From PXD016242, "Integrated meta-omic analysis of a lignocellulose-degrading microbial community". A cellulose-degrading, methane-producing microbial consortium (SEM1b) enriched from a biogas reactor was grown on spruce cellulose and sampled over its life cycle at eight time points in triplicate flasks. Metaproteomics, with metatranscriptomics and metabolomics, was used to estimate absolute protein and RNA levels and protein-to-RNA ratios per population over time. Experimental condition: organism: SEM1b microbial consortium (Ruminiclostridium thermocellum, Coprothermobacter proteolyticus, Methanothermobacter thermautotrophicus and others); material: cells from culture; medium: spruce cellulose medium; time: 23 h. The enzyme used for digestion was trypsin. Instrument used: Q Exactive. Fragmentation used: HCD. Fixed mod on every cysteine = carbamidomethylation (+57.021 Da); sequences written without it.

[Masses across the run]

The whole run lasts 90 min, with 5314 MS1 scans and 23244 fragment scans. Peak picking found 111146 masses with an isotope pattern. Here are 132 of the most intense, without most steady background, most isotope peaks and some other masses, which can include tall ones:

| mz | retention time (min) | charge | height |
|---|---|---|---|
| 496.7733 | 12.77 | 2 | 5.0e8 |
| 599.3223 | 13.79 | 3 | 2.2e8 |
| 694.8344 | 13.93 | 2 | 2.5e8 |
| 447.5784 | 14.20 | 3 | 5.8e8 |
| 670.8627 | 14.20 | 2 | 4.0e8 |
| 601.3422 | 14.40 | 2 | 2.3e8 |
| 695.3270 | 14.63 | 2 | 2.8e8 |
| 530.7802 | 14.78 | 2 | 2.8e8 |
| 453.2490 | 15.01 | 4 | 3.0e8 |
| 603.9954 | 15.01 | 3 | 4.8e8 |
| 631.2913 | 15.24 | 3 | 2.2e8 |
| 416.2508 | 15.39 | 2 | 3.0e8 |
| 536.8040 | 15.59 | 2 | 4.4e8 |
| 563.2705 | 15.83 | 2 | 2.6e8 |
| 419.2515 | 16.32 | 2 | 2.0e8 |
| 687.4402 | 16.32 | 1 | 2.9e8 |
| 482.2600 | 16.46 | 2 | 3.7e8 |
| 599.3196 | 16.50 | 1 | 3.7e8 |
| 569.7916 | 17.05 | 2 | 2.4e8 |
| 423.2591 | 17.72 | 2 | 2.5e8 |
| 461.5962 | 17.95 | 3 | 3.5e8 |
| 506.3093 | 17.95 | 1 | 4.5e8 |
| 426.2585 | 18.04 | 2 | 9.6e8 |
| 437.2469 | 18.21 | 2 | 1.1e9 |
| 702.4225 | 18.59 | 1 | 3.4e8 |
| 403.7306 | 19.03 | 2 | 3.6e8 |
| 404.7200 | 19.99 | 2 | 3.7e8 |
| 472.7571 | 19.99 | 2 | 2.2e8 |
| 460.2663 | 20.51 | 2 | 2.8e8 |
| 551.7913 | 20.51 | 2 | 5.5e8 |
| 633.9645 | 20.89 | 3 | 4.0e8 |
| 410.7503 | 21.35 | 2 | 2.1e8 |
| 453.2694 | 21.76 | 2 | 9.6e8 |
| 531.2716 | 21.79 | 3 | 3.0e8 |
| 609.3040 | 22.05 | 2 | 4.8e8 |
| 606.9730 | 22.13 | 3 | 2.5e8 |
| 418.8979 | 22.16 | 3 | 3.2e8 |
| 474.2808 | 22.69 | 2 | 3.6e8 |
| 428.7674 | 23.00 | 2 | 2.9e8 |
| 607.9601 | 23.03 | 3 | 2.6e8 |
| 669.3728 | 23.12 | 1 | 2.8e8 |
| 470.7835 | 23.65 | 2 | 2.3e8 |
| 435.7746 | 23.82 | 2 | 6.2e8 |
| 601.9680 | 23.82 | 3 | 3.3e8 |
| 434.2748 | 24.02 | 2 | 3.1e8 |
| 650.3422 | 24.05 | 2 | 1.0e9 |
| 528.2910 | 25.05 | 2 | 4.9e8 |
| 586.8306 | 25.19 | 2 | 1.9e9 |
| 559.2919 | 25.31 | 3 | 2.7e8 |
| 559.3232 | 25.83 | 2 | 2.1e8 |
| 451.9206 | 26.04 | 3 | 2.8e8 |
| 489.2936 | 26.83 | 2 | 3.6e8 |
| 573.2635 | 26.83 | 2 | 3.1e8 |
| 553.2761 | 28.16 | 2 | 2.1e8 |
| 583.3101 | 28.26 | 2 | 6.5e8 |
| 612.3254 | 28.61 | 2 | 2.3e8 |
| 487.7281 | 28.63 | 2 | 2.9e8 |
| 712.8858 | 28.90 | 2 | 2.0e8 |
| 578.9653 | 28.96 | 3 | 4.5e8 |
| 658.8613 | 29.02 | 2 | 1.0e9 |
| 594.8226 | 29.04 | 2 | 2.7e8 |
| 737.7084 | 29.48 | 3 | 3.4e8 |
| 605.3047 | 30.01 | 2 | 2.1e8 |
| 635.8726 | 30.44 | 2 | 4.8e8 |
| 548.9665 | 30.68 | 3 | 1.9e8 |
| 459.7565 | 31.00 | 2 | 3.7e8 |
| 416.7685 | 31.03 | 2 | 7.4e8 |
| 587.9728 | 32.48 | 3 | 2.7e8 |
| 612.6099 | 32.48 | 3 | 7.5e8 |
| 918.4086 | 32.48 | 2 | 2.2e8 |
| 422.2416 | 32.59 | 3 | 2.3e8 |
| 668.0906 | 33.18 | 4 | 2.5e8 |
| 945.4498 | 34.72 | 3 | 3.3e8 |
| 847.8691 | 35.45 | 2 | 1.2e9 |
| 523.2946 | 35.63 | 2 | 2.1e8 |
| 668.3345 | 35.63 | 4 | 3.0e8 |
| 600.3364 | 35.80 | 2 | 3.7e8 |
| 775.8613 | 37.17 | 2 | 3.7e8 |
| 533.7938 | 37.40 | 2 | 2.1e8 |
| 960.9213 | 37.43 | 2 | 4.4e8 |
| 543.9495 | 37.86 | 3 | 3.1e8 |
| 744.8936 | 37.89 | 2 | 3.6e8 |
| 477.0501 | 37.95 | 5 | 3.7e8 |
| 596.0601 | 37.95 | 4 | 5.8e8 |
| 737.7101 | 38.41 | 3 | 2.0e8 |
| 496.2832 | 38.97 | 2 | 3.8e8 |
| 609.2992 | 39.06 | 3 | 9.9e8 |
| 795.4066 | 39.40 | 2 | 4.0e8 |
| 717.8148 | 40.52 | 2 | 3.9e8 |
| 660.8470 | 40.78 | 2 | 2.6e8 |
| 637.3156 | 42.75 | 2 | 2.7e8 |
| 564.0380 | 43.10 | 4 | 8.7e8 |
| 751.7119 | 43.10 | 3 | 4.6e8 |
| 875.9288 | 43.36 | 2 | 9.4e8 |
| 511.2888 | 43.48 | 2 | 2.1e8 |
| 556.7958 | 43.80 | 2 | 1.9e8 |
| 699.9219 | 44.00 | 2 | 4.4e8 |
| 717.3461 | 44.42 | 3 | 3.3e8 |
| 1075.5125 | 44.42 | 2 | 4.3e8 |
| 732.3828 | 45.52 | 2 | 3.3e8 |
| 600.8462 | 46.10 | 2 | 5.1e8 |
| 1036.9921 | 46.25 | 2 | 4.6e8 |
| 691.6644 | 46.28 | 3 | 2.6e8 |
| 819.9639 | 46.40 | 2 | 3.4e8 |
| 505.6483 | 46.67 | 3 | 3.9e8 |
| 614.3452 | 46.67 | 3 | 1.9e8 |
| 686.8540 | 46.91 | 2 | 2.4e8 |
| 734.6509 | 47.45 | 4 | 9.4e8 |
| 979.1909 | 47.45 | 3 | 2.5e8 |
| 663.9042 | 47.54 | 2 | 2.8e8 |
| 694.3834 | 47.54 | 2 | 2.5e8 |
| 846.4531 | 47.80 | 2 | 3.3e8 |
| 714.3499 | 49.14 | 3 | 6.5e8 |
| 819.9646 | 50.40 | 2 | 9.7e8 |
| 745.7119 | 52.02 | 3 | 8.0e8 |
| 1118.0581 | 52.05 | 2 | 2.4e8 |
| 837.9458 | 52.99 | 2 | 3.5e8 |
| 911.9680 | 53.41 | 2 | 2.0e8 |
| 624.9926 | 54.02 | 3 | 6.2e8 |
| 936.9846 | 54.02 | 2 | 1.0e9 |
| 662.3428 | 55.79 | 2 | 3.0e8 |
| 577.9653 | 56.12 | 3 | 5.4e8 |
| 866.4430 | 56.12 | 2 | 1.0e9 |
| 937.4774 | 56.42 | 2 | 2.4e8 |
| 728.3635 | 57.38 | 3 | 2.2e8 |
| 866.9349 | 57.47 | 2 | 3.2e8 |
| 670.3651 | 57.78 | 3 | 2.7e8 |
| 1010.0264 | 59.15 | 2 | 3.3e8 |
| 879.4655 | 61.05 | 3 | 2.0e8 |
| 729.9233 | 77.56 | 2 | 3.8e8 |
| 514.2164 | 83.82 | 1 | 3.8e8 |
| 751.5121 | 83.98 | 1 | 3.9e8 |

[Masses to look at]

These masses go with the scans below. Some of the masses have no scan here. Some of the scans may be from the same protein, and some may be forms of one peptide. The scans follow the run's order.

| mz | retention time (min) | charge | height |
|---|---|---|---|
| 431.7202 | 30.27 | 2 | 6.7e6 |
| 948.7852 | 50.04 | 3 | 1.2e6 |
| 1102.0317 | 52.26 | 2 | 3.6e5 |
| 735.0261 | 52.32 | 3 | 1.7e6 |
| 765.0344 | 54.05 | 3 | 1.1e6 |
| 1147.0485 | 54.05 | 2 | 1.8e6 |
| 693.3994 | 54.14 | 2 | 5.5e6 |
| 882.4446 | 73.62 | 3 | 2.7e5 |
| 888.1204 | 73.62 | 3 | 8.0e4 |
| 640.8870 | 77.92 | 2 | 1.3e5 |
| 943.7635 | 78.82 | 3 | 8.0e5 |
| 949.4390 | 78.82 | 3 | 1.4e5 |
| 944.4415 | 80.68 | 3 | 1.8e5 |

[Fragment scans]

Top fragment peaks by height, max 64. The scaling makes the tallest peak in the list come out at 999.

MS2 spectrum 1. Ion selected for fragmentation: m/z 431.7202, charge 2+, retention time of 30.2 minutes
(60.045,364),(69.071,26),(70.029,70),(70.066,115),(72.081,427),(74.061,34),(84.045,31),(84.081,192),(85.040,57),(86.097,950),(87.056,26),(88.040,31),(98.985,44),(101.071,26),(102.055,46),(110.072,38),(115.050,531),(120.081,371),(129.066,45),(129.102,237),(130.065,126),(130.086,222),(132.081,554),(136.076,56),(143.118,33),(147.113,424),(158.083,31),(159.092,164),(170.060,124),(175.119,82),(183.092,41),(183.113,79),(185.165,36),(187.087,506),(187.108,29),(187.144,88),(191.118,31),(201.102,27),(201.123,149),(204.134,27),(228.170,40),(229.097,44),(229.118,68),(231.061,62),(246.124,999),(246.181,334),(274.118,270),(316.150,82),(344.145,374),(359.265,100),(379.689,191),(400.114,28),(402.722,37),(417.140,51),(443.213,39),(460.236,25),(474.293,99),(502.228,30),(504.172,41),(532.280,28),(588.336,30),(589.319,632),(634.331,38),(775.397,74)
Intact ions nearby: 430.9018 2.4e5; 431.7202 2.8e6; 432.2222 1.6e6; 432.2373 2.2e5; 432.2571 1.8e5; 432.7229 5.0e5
Peptide: SWDDIVK
Posterior probability: 0.99
Source protein: 4-hydroxy-3-methylbut-2-enyl diphosphate reductase (ispH, A3DDC0, Acetivibrio thermocellus)
Matched peaks: 246.124 [a2], 86.097 [imm L/I], 589.319 [y5], 72.081 [imm V], 147.113 [y1], 344.145 [internal DDI], 60.045 [a1], 246.181 [y2], 274.118 [b2], 129.102 [y1-H2O], 130.086 [y1-NH3], 84.081 [imm K-NH3], 379.689 [y6-NH3(2+)], 159.092 [imm W], 201.123 [internal DI-CO], 359.265 [y3], 474.293 [y4], 775.397 [y6], 229.118 [internal DI], 231.061 [internal DD], 417.140 [internal WDD], 504.172 [b4], 228.170 [y2-H2O], 443.213 [internal DDIV], 88.040 [imm D]

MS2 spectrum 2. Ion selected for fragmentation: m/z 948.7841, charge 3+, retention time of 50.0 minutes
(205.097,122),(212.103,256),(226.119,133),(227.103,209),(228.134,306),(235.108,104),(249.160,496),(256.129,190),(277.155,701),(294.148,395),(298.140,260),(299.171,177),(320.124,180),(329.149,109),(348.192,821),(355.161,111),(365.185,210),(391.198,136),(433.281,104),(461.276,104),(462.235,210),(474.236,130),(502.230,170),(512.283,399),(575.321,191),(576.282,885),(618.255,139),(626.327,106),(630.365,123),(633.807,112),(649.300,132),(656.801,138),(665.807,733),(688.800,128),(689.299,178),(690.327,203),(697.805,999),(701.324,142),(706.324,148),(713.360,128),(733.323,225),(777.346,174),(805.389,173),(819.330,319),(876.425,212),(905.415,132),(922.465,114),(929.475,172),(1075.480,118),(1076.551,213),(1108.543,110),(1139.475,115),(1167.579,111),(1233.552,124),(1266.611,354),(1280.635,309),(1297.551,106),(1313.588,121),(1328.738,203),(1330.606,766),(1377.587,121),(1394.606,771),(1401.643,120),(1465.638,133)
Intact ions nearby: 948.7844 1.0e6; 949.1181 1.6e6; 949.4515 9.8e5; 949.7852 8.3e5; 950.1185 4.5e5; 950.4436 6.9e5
Peptide: LYAINPEAGFFGVAPGTSM(ox)QSNPNAM(ox)K
Posterior probability: 0.99
Source protein: Phosphoenolpyruvate carboxykinase [GTP] (pckG, L7VR03, Thermoclostridium stercorarium)
Matched peaks: 697.805 [y13(2+)], 576.282 [y5], 348.192 [b3], 1394.606 [y13], 1330.606 [y13-CH4SO], 665.807 [y13-CH4SO(2+)], 277.155 [b2], 249.160 [a2], 512.283 [y5-CH4SO], 294.148 [y2], 1280.635 [b12], 228.134 [internal IN], 298.140 [internal PEA], 212.103 [internal NP], 733.323 [y14(2+)], 1076.551 [b10], 462.235 [internal YAIN], 365.185 [y3], 227.103 [internal PE], 690.327 [y6], 575.321 [b5], 256.129 [internal PGT], 689.299 [y13-NH3(2+)], 299.171 [internal AIN], 929.475 [b9], 502.230 [internal PEAGF], 701.324 [y14-CH4SO(2+)], 618.255 [internal PGTSM(ox)Q], 1465.638 [y14], 226.119 [internal APG], 905.415 [y8], 649.300 [internal PEAGFF], 688.800 [y13-H2O(2+)], 713.360 [y7-CH4SO], 1233.552 [y12-CH4SO], 205.097 [internal GF], 1377.587 [y13-NH3], 1401.643 [y14-CH4SO], 1075.480 [y10-CH4SO], 1139.475 [y10], 355.161 [internal PEAG], 1297.551 [y12], 626.327 [y6-CH4SO], 433.281 [a4], 235.108 [internal YA], 461.276 [b4]

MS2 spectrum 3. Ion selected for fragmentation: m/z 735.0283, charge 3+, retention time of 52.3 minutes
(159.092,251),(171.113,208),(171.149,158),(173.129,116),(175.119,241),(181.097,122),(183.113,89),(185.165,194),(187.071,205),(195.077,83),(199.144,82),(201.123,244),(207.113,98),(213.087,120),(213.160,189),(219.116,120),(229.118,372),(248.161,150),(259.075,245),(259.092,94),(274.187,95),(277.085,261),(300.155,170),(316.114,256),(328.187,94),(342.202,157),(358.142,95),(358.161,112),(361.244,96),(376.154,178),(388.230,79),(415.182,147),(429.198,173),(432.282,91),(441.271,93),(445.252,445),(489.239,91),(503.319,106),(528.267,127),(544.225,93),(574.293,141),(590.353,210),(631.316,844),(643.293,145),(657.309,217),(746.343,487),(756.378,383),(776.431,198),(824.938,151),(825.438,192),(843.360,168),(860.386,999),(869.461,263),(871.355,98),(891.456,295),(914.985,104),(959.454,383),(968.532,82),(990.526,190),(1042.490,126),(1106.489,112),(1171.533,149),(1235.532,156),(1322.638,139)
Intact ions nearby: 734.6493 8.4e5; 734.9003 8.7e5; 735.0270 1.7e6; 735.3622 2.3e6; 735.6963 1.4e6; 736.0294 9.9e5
Peptide: IGEEVEVLVEM(ox)VNDGEGNVR
Posterior probability: 0.99
Source protein: 4-hydroxy-3-methylbut-2-enyl diphosphate reductase (ispH, A3DDC0, Acetivibrio thermocellus)
Matched peaks: 860.386 [y8], 631.316 [y6], 746.343 [y7], 445.252 [y4], 756.378 [b7], 959.454 [y9], 229.118 [internal EV], 869.461 [b8], 277.085 [internal EM(ox)], 316.114 [internal GEE], 259.075 [internal EM(ox)-H2O], 201.123 [internal EV-CO], 175.119 [y1], 657.309 [b6], 171.113 [b2], 187.071 [internal GE], 185.165 [internal VL-CO], 213.160 [internal VL], 376.154 [internal VEM(ox)], 429.198 [b4], 300.155 [b3], 843.360 [y8-NH3], 342.202 [internal EVL], 1235.532 [y11], 1171.533 [y11-CH4SO], 415.182 [internal GEEV], 574.293 [y5], 528.267 [b5], 1042.490 [y10-CH4SO], 358.161 [internal EEV], 1106.489 [y10], 358.142 [internal VEM(ox)-H2O], 274.187 [y2], 328.187 [internal VEV], 259.092 [internal EE], 441.271 [internal VEVL], 489.239 [internal LVEM(ox)], 968.532 [b9], 388.230 [y3]
Likely co-fragmented peptide: VVKPFTDANPHITVEPTVVDWSAALTK, charge 4, m/z 734.65; its peaks: 199.144 [b2], 248.161 [y2], 361.244 [y3], 432.282 [y4], 503.319 [y5], 590.353 [y6], 776.431 [y7], 891.456 [y8], 990.526 [y9]

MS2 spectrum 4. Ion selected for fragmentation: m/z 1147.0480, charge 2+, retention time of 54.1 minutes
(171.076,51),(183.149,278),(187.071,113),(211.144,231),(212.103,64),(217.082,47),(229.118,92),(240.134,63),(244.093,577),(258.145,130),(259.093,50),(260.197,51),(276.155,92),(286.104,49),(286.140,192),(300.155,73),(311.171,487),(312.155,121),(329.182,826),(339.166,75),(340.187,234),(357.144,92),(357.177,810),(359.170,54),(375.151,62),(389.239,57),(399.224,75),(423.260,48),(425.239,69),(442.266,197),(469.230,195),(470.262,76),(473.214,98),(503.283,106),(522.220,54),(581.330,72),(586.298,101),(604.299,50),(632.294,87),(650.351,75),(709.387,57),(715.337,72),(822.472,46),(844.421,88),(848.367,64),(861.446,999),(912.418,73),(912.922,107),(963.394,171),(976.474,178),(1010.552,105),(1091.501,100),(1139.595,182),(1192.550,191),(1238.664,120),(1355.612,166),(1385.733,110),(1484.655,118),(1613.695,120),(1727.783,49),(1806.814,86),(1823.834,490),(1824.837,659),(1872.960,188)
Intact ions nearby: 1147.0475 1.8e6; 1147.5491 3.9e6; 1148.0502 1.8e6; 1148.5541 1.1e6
Peptide: ADGIIPLEEYTDDPNFNIEK
Posterior probability: 0.99
Source protein: 4-hydroxy-3-methylbut-2-enyl diphosphate reductase (ispH, A3DDC0, Acetivibrio thermocellus)
Matched peaks: 861.446 [y7], 329.182 [a4], 357.177 [b4], 1824.837 [y15 13C], 244.093 [b3], 1823.834 [y15], 183.149 [internal IP-CO], 340.187 [internal PLE], 211.144 [internal IP], 442.266 [a5], 469.230 [internal PLEE], 286.140 [internal DGI], 1192.550 [y10], 976.474 [y8], 1355.612 [y11], 258.145 [y2-H2O], 1613.695 [y13], 1484.655 [y12], 187.071 [b2], 912.922 [y15(2+) 13C], 503.283 [y4], 586.298 [internal PNFNI], 1091.501 [y9], 473.214 [internal PNFN], 276.155 [y2], 844.421 [y7-NH3], 632.294 [internal PLEEY], 1806.814 [y15-NH3], 470.262 [b5], 339.166 [b4-H2O], 399.224 [internal DGII], 650.351 [y5], 912.418 [y15(2+)], 715.337 [internal PNFNIE], 212.103 [internal PN], 389.239 [y3], 359.170 [internal PNF], 259.093 [internal EE], 217.082 [internal TD]

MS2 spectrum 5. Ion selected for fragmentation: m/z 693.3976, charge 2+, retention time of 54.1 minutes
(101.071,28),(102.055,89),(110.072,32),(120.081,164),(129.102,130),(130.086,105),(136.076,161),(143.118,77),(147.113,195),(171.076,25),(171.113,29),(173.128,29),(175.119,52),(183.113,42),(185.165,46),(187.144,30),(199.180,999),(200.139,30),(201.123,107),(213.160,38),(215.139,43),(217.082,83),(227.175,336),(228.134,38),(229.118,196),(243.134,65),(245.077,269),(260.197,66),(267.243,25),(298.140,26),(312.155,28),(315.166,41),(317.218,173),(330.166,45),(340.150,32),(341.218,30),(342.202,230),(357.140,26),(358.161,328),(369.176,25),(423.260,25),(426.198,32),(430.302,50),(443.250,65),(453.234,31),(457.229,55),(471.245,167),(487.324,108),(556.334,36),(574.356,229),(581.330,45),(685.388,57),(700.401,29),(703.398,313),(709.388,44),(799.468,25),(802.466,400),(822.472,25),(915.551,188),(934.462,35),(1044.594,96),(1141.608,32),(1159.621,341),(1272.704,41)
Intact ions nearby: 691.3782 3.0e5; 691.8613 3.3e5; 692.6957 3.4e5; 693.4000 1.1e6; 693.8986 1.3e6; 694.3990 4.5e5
Peptide: LLN(deam)ELVESGLGIK
Posterior probability: 0.99
Source protein: Phosphoenolpyruvate carboxykinase [GTP] (pckG, L7VR03, Thermoclostridium stercorarium)
Matched peaks: 199.180 [a2], 802.466 [y8], 1159.621 [y11], 227.175 [b2], 358.161 [internal LN(deam)E], 703.398 [y7], 245.077 [internal N(deam)E], 342.202 [b3], 574.356 [y6], 229.118 [internal LN(deam)], 147.113 [y1], 915.551 [y9], 317.218 [y3], 471.245 [b4], 129.102 [y1-H2O], 487.324 [y5], 201.123 [internal LN(deam)-CO], 130.086 [y1-NH3], 1044.594 [y10], 102.055 [imm E], 217.082 [internal ES], 143.118 [internal GL-CO], 260.197 [y2], 443.250 [a4], 243.134 [internal EL], 685.388 [y7-H2O], 457.229 [internal N(deam)ELV], 430.302 [y4], 185.165 [internal LV-CO], 215.139 [internal EL-CO], 315.166 [internal SGLG], 1272.704 [y12], 228.134 [internal GLG], 213.160 [internal LV], 1141.608 [y11-H2O], 340.150 [internal LN(deam)E-H2O], 453.234 [b4-H2O], 341.218 [internal GLGI], 171.113 [internal GL]

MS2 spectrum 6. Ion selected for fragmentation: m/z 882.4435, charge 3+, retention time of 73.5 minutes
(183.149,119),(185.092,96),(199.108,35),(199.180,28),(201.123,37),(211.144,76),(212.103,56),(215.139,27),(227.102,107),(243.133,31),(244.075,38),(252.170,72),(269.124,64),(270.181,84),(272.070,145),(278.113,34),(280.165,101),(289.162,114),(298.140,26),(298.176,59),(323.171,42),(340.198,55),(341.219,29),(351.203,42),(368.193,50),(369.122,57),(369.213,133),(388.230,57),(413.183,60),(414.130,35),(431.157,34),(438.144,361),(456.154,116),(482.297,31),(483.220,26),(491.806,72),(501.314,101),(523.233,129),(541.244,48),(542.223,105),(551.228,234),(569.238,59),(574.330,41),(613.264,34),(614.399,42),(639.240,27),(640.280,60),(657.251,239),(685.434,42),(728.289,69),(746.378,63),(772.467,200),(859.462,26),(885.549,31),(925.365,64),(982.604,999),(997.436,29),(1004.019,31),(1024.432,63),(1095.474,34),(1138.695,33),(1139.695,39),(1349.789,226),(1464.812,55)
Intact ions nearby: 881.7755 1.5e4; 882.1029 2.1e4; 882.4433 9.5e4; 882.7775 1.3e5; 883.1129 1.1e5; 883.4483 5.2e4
Peptide: (pyro)-QCPSIAPEWEDPNGVPISAILVGGR
Posterior probability: 0.99
Source protein: Phosphoenolpyruvate carboxykinase [GTP] (pckG, L7VR03, Thermoclostridium stercorarium)
Matched peaks: 982.604 [y10], 438.144 [b4-H2O], 657.251 [internal PEWED], 551.228 [b5-H2O], 1349.789 [y14], 772.467 [y8], 272.070 [b2], 369.213 [internal PSIA], 183.149 [internal PI-CO], 456.154 [b4], 289.162 [y3], 227.102 [internal PE], 542.223 [internal PEWE], 501.314 [y5], 280.165 [internal PSI-H2O], 185.092 [internal PS], 270.181 [internal LVG], 211.144 [internal PI], 491.806 [y10(2+)], 269.124 [internal PNG], 640.280 [b6], 413.183 [internal PEW], 298.176 [internal PSI], 569.238 [b5], 369.122 [b3], 388.230 [y4], 212.103 [internal PN], 1464.812 [y15], 368.193 [internal PNGV], 541.244 [a5], 614.399 [y6], 685.434 [y7], 1139.695 [y12 13C], 244.075 [a2], 201.123 [internal SI], 199.108 [internal PE-CO], 431.157 [internal WED], 1138.695 [y12], 885.549 [y9], 482.297 [internal PISAI], 298.140 [internal APE]

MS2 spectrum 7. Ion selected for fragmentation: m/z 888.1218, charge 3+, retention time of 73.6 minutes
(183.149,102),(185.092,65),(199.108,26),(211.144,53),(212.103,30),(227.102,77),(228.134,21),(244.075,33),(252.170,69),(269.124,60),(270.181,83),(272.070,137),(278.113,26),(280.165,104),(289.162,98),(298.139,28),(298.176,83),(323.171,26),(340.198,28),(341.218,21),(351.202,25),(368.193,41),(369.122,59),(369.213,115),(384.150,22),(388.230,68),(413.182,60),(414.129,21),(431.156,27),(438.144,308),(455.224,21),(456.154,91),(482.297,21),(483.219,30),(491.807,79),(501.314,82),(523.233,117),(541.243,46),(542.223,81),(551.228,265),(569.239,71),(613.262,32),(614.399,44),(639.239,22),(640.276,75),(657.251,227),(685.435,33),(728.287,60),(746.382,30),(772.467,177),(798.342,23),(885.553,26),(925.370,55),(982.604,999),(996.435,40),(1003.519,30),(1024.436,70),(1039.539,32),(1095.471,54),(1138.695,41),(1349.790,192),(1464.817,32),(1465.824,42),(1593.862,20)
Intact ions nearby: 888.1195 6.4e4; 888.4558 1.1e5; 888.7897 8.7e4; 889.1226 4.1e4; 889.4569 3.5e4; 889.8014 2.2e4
Compared with scan 6, this peptide measures about 17.03 Da heavier. Shared peaks include scan 6's y7, y8, y9, y10, y10(2+), y12, y14 and y15.
Peptide: QCPSIAPEWEDPNGVPISAILVGGR
Posterior probability: 0.99
Source protein: Phosphoenolpyruvate carboxykinase [GTP] (pckG, L7VR03, Thermoclostridium stercorarium)
Matched peaks: 982.604 [y10], 657.251 [internal PEWED], 1349.790 [y14], 772.467 [y8], 272.070 [b2-NH3], 369.213 [internal PSIA], 280.165 [internal PSI-H2O], 183.149 [internal PI-CO], 289.162 [y3], 456.154 [b4-NH3], 270.181 [internal LVG], 298.176 [internal PSI], 501.314 [y5], 542.223 [internal PEWE], 491.807 [y10(2+)], 227.102 [internal PE], 640.276 [b6-NH3], 569.239 [b5-NH3], 388.230 [y4], 185.092 [internal PS], 269.124 [internal PNG], 413.182 [internal PEW], 369.122 [b3-NH3], 211.144 [internal PI], 614.399 [y6], 1465.824 [y15 13C], 1138.695 [y12], 368.193 [internal PNGV], 685.435 [y7], 1464.817 [y15], 1003.519 [y19(2+)], 212.103 [internal PN], 298.139 [internal APE], 431.156 [internal WED], 199.108 [internal PE-CO], 885.553 [y9], 384.150 [internal DPNG], 482.297 [internal PISAI], 1593.862 [y16]

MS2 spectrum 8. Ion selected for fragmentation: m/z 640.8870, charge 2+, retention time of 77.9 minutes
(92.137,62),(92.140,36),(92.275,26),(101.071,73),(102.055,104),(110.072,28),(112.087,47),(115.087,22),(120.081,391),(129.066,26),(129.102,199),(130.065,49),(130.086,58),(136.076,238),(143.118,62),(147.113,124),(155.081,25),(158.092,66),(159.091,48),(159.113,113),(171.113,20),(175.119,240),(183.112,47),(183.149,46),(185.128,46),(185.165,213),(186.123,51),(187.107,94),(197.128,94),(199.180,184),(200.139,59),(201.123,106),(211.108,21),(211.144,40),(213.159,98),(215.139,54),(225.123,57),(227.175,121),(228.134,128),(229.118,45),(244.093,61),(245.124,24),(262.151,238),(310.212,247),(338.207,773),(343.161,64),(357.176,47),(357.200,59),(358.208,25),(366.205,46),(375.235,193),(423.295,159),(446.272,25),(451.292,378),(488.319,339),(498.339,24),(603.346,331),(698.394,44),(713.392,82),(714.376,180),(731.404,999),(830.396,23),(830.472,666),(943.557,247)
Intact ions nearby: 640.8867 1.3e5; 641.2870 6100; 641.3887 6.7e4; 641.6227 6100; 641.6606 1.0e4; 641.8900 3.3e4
Peptide: (pyro)-QLILVQDILSR
Posterior probability: 0.99
Source protein: Triosephosphate isomerase (tpiA, B5Y8I1, Coprothermobacter proteolyticus)
Matched peaks: 731.404 [y6], 338.207 [b3], 830.472 [y7], 451.292 [b4], 488.319 [y4], 603.346 [y5], 943.557 [y8], 310.212 [a3], 175.119 [y1], 262.151 [y2], 185.165 [internal LV-CO], 375.235 [y3], 199.180 [internal LI-CO], 714.376 [y6-NH3], 423.295 [a4], 228.134 [internal VQ], 227.175 [internal LI], 201.123 [internal LS], 213.159 [internal LV], 197.128 [a2], 713.392 [y6-H2O], 101.071 [imm Q], 158.092 [y1-NH3], 343.161 [internal VQD], 244.093 [internal QD], 200.139 [internal VQ-CO], 357.200 [y6-H2O(2+)], 225.123 [b2], 357.176 [internal QDI], 112.087 [imm R-NH3], 183.112 [internal LS-H2O], 366.205 [y6(2+)], 229.118 [internal DI], 358.208 [y3-NH3], 245.124 [y2-NH3]

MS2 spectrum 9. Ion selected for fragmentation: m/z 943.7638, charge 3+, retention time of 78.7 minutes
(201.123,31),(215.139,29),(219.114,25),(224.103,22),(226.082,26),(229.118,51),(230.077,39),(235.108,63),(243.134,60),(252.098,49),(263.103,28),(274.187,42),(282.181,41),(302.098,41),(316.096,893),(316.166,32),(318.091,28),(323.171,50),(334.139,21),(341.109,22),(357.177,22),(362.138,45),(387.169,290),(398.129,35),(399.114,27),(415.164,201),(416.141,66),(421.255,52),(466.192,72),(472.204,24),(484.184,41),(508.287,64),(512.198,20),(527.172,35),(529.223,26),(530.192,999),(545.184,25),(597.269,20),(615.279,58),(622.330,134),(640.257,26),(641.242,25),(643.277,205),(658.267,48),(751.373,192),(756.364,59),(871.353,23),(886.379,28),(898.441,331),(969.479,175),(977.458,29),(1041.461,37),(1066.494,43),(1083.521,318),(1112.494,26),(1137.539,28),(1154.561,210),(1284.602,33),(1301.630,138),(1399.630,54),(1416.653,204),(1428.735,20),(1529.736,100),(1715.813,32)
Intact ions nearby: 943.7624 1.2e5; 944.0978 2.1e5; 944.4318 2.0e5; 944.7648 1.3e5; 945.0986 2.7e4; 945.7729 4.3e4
Peptide: (pyro)-QGM(ox)VDILENDGEIDFANAFENSFVR
Posterior probability: 0.99
Source protein: 4-hydroxy-3-methylbut-2-enyl diphosphate reductase (ispH, A3DDC0, Acetivibrio thermocellus)
Matched peaks: 530.192 [b5], 316.096 [b3], 898.441 [y7], 1083.521 [y9], 387.169 [a4], 1154.561 [y10], 643.277 [b6], 1416.653 [y12], 415.164 [b4], 751.373 [y6], 969.479 [y8], 1301.630 [y11], 622.330 [y5], 1529.736 [y13], 466.192 [b5-CH4SO], 416.141 [internal ENDG], 508.287 [y4], 235.108 [internal SF], 243.134 [internal LE], 756.364 [b7], 615.279 [a6], 1399.630 [y12-NH3], 421.255 [y3], 229.118 [internal DI], 252.098 [b3-CH4SO], 362.138 [internal M(ox)VD], 1066.494 [y9-NH3], 274.187 [y2], 302.098 [internal DGE], 230.077 [internal ND], 1284.602 [y11-NH3], 1715.813 [y15], 201.123 [internal DI-CO], 215.139 [internal LE-CO], 263.103 [internal DF], 1137.539 [y10-NH3], 219.114 [internal FA], 472.204 [internal LEND], 357.177 [internal LEN], 334.139 [internal DFA]

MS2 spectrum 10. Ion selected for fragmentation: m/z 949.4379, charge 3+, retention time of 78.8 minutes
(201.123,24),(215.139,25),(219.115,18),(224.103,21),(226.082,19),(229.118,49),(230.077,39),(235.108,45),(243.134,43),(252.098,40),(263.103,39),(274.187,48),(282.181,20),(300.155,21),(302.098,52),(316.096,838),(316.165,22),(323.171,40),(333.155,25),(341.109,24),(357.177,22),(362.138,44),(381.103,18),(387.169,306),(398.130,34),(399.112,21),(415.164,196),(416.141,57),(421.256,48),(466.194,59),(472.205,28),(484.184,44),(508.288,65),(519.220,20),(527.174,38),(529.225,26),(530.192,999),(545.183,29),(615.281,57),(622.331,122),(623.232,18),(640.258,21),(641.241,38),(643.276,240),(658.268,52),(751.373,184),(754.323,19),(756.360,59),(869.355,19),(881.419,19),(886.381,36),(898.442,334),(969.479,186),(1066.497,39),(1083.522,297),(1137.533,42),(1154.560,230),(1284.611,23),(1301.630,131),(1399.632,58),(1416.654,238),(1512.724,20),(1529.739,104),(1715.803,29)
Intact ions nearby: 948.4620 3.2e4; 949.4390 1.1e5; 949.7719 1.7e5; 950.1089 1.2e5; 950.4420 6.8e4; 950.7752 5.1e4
Compared with scan 9, the neutral mass is about 17.02 Da heavier. The peaks in common include scan 9's y7, y8, y9, y10, y11, y12, y13 and y15.
Peptide: QGM(ox)VDILENDGEIDFANAFENSFVR
Posterior probability: 0.99
Source protein: 4-hydroxy-3-methylbut-2-enyl diphosphate reductase (ispH, A3DDC0, Acetivibrio thermocellus)
Matched peaks: 530.192 [b5-NH3], 316.096 [b3-NH3], 898.442 [y7], 1083.522 [y9], 643.276 [b6-NH3], 1416.654 [y12], 1154.560 [y10], 415.164 [b4-NH3], 969.479 [y8], 751.373 [y6], 1301.630 [y11], 622.331 [y5], 1529.739 [y13], 508.288 [y4], 756.360 [b7-NH3], 1399.632 [y12-NH3], 416.141 [internal ENDG], 302.098 [internal DGE], 229.118 [internal DI], 274.187 [y2], 421.256 [y3], 235.108 [internal SF], 362.138 [internal M(ox)VD], 243.134 [internal LE], 1137.533 [y10-NH3], 263.103 [internal DF], 1066.497 [y9-NH3], 230.077 [internal ND], 1715.803 [y15], 472.205 [internal LEND], 215.139 [internal LE-CO], 333.155 [internal FAN], 201.123 [internal DI-CO], 1284.611 [y11-NH3], 357.177 [internal LEN], 300.155 [internal GEI], 1512.724 [y13-NH3], 881.419 [y7-NH3], 219.115 [internal FA]

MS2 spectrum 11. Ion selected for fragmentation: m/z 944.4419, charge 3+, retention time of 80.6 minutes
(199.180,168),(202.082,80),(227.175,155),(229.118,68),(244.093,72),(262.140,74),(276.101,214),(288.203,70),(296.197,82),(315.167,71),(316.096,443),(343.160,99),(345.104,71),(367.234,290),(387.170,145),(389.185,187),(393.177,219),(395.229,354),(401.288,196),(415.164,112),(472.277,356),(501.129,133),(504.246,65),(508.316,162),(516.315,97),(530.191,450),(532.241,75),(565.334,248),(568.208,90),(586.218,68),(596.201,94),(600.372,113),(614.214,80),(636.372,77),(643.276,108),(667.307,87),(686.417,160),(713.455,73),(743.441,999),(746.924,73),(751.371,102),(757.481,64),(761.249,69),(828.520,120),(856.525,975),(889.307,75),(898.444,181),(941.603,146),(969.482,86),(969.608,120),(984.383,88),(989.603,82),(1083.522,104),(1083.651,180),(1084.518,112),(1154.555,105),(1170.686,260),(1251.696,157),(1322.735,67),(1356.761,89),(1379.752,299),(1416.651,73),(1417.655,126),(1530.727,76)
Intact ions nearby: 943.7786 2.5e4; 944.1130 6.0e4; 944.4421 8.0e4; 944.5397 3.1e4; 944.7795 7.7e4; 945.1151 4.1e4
Peptide: QGMVDILENDGEIDFANAFENSFVR via the M+1 peak
Posterior probability: 0.85
Source protein: 4-hydroxy-3-methylbut-2-enyl diphosphate reductase (ispH, A3DDC0, Acetivibrio thermocellus)
Matched peaks: 898.444 [y7], 1417.655 [y12 13C], 1084.518 [y9 13C], 1154.555 [y10], 1083.522 [y9], 751.371 [y6], 969.482 [y8], 1416.651 [y12]

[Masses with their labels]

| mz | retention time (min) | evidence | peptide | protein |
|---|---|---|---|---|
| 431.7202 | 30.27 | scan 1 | SWDDIVK | ispH |
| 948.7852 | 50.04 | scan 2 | LYAINPEAGFFGVAPGTSM(ox)QSNPNAM(ox)K | pckG |
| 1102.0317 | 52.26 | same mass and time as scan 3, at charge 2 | IGEEVEVLVEM(ox)VNDGEGNVR | ispH |
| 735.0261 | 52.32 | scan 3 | IGEEVEVLVEM(ox)VNDGEGNVR | ispH |
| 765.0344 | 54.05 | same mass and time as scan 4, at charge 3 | ADGIIPLEEYTDDPNFNIEK | ispH |
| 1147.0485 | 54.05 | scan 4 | ADGIIPLEEYTDDPNFNIEK | ispH |
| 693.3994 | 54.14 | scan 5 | LLN(deam)ELVESGLGIK | pckG |
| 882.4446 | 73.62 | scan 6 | (pyro)-QCPSIAPEWEDPNGVPISAILVGGR | pckG |
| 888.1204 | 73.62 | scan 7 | QCPSIAPEWEDPNGVPISAILVGGR | pckG |
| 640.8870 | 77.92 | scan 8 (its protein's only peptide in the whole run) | (pyro)-QLILVQDILSR | tpiA (rests on one peptide) |
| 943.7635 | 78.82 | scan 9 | (pyro)-QGM(ox)VDILENDGEIDFANAFENSFVR | ispH |
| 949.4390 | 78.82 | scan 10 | QGM(ox)VDILENDGEIDFANAFENSFVR | ispH |
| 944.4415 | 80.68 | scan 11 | QGMVDILENDGEIDFANAFENSFVR via the M+1 peak | ispH |

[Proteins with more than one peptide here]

- Scans 1, 3, 4, 9, 10 and 11: 4 peptides of 4-hydroxy-3-methylbut-2-enyl diphosphate reductase (ispH, A3DDC0, Acetivibrio thermocellus). These scans cover residues 282-306, 333-352, 356-375 and 386-392 of its 694 residues.
- Scans 2, 5, 6 and 7: 3 peptides of Phosphoenolpyruvate carboxykinase [GTP] (pckG, L7VR03, Thermoclostridium stercorarium). These scans cover residues 41-53, 303-329 and 390-414 of its 603 residues.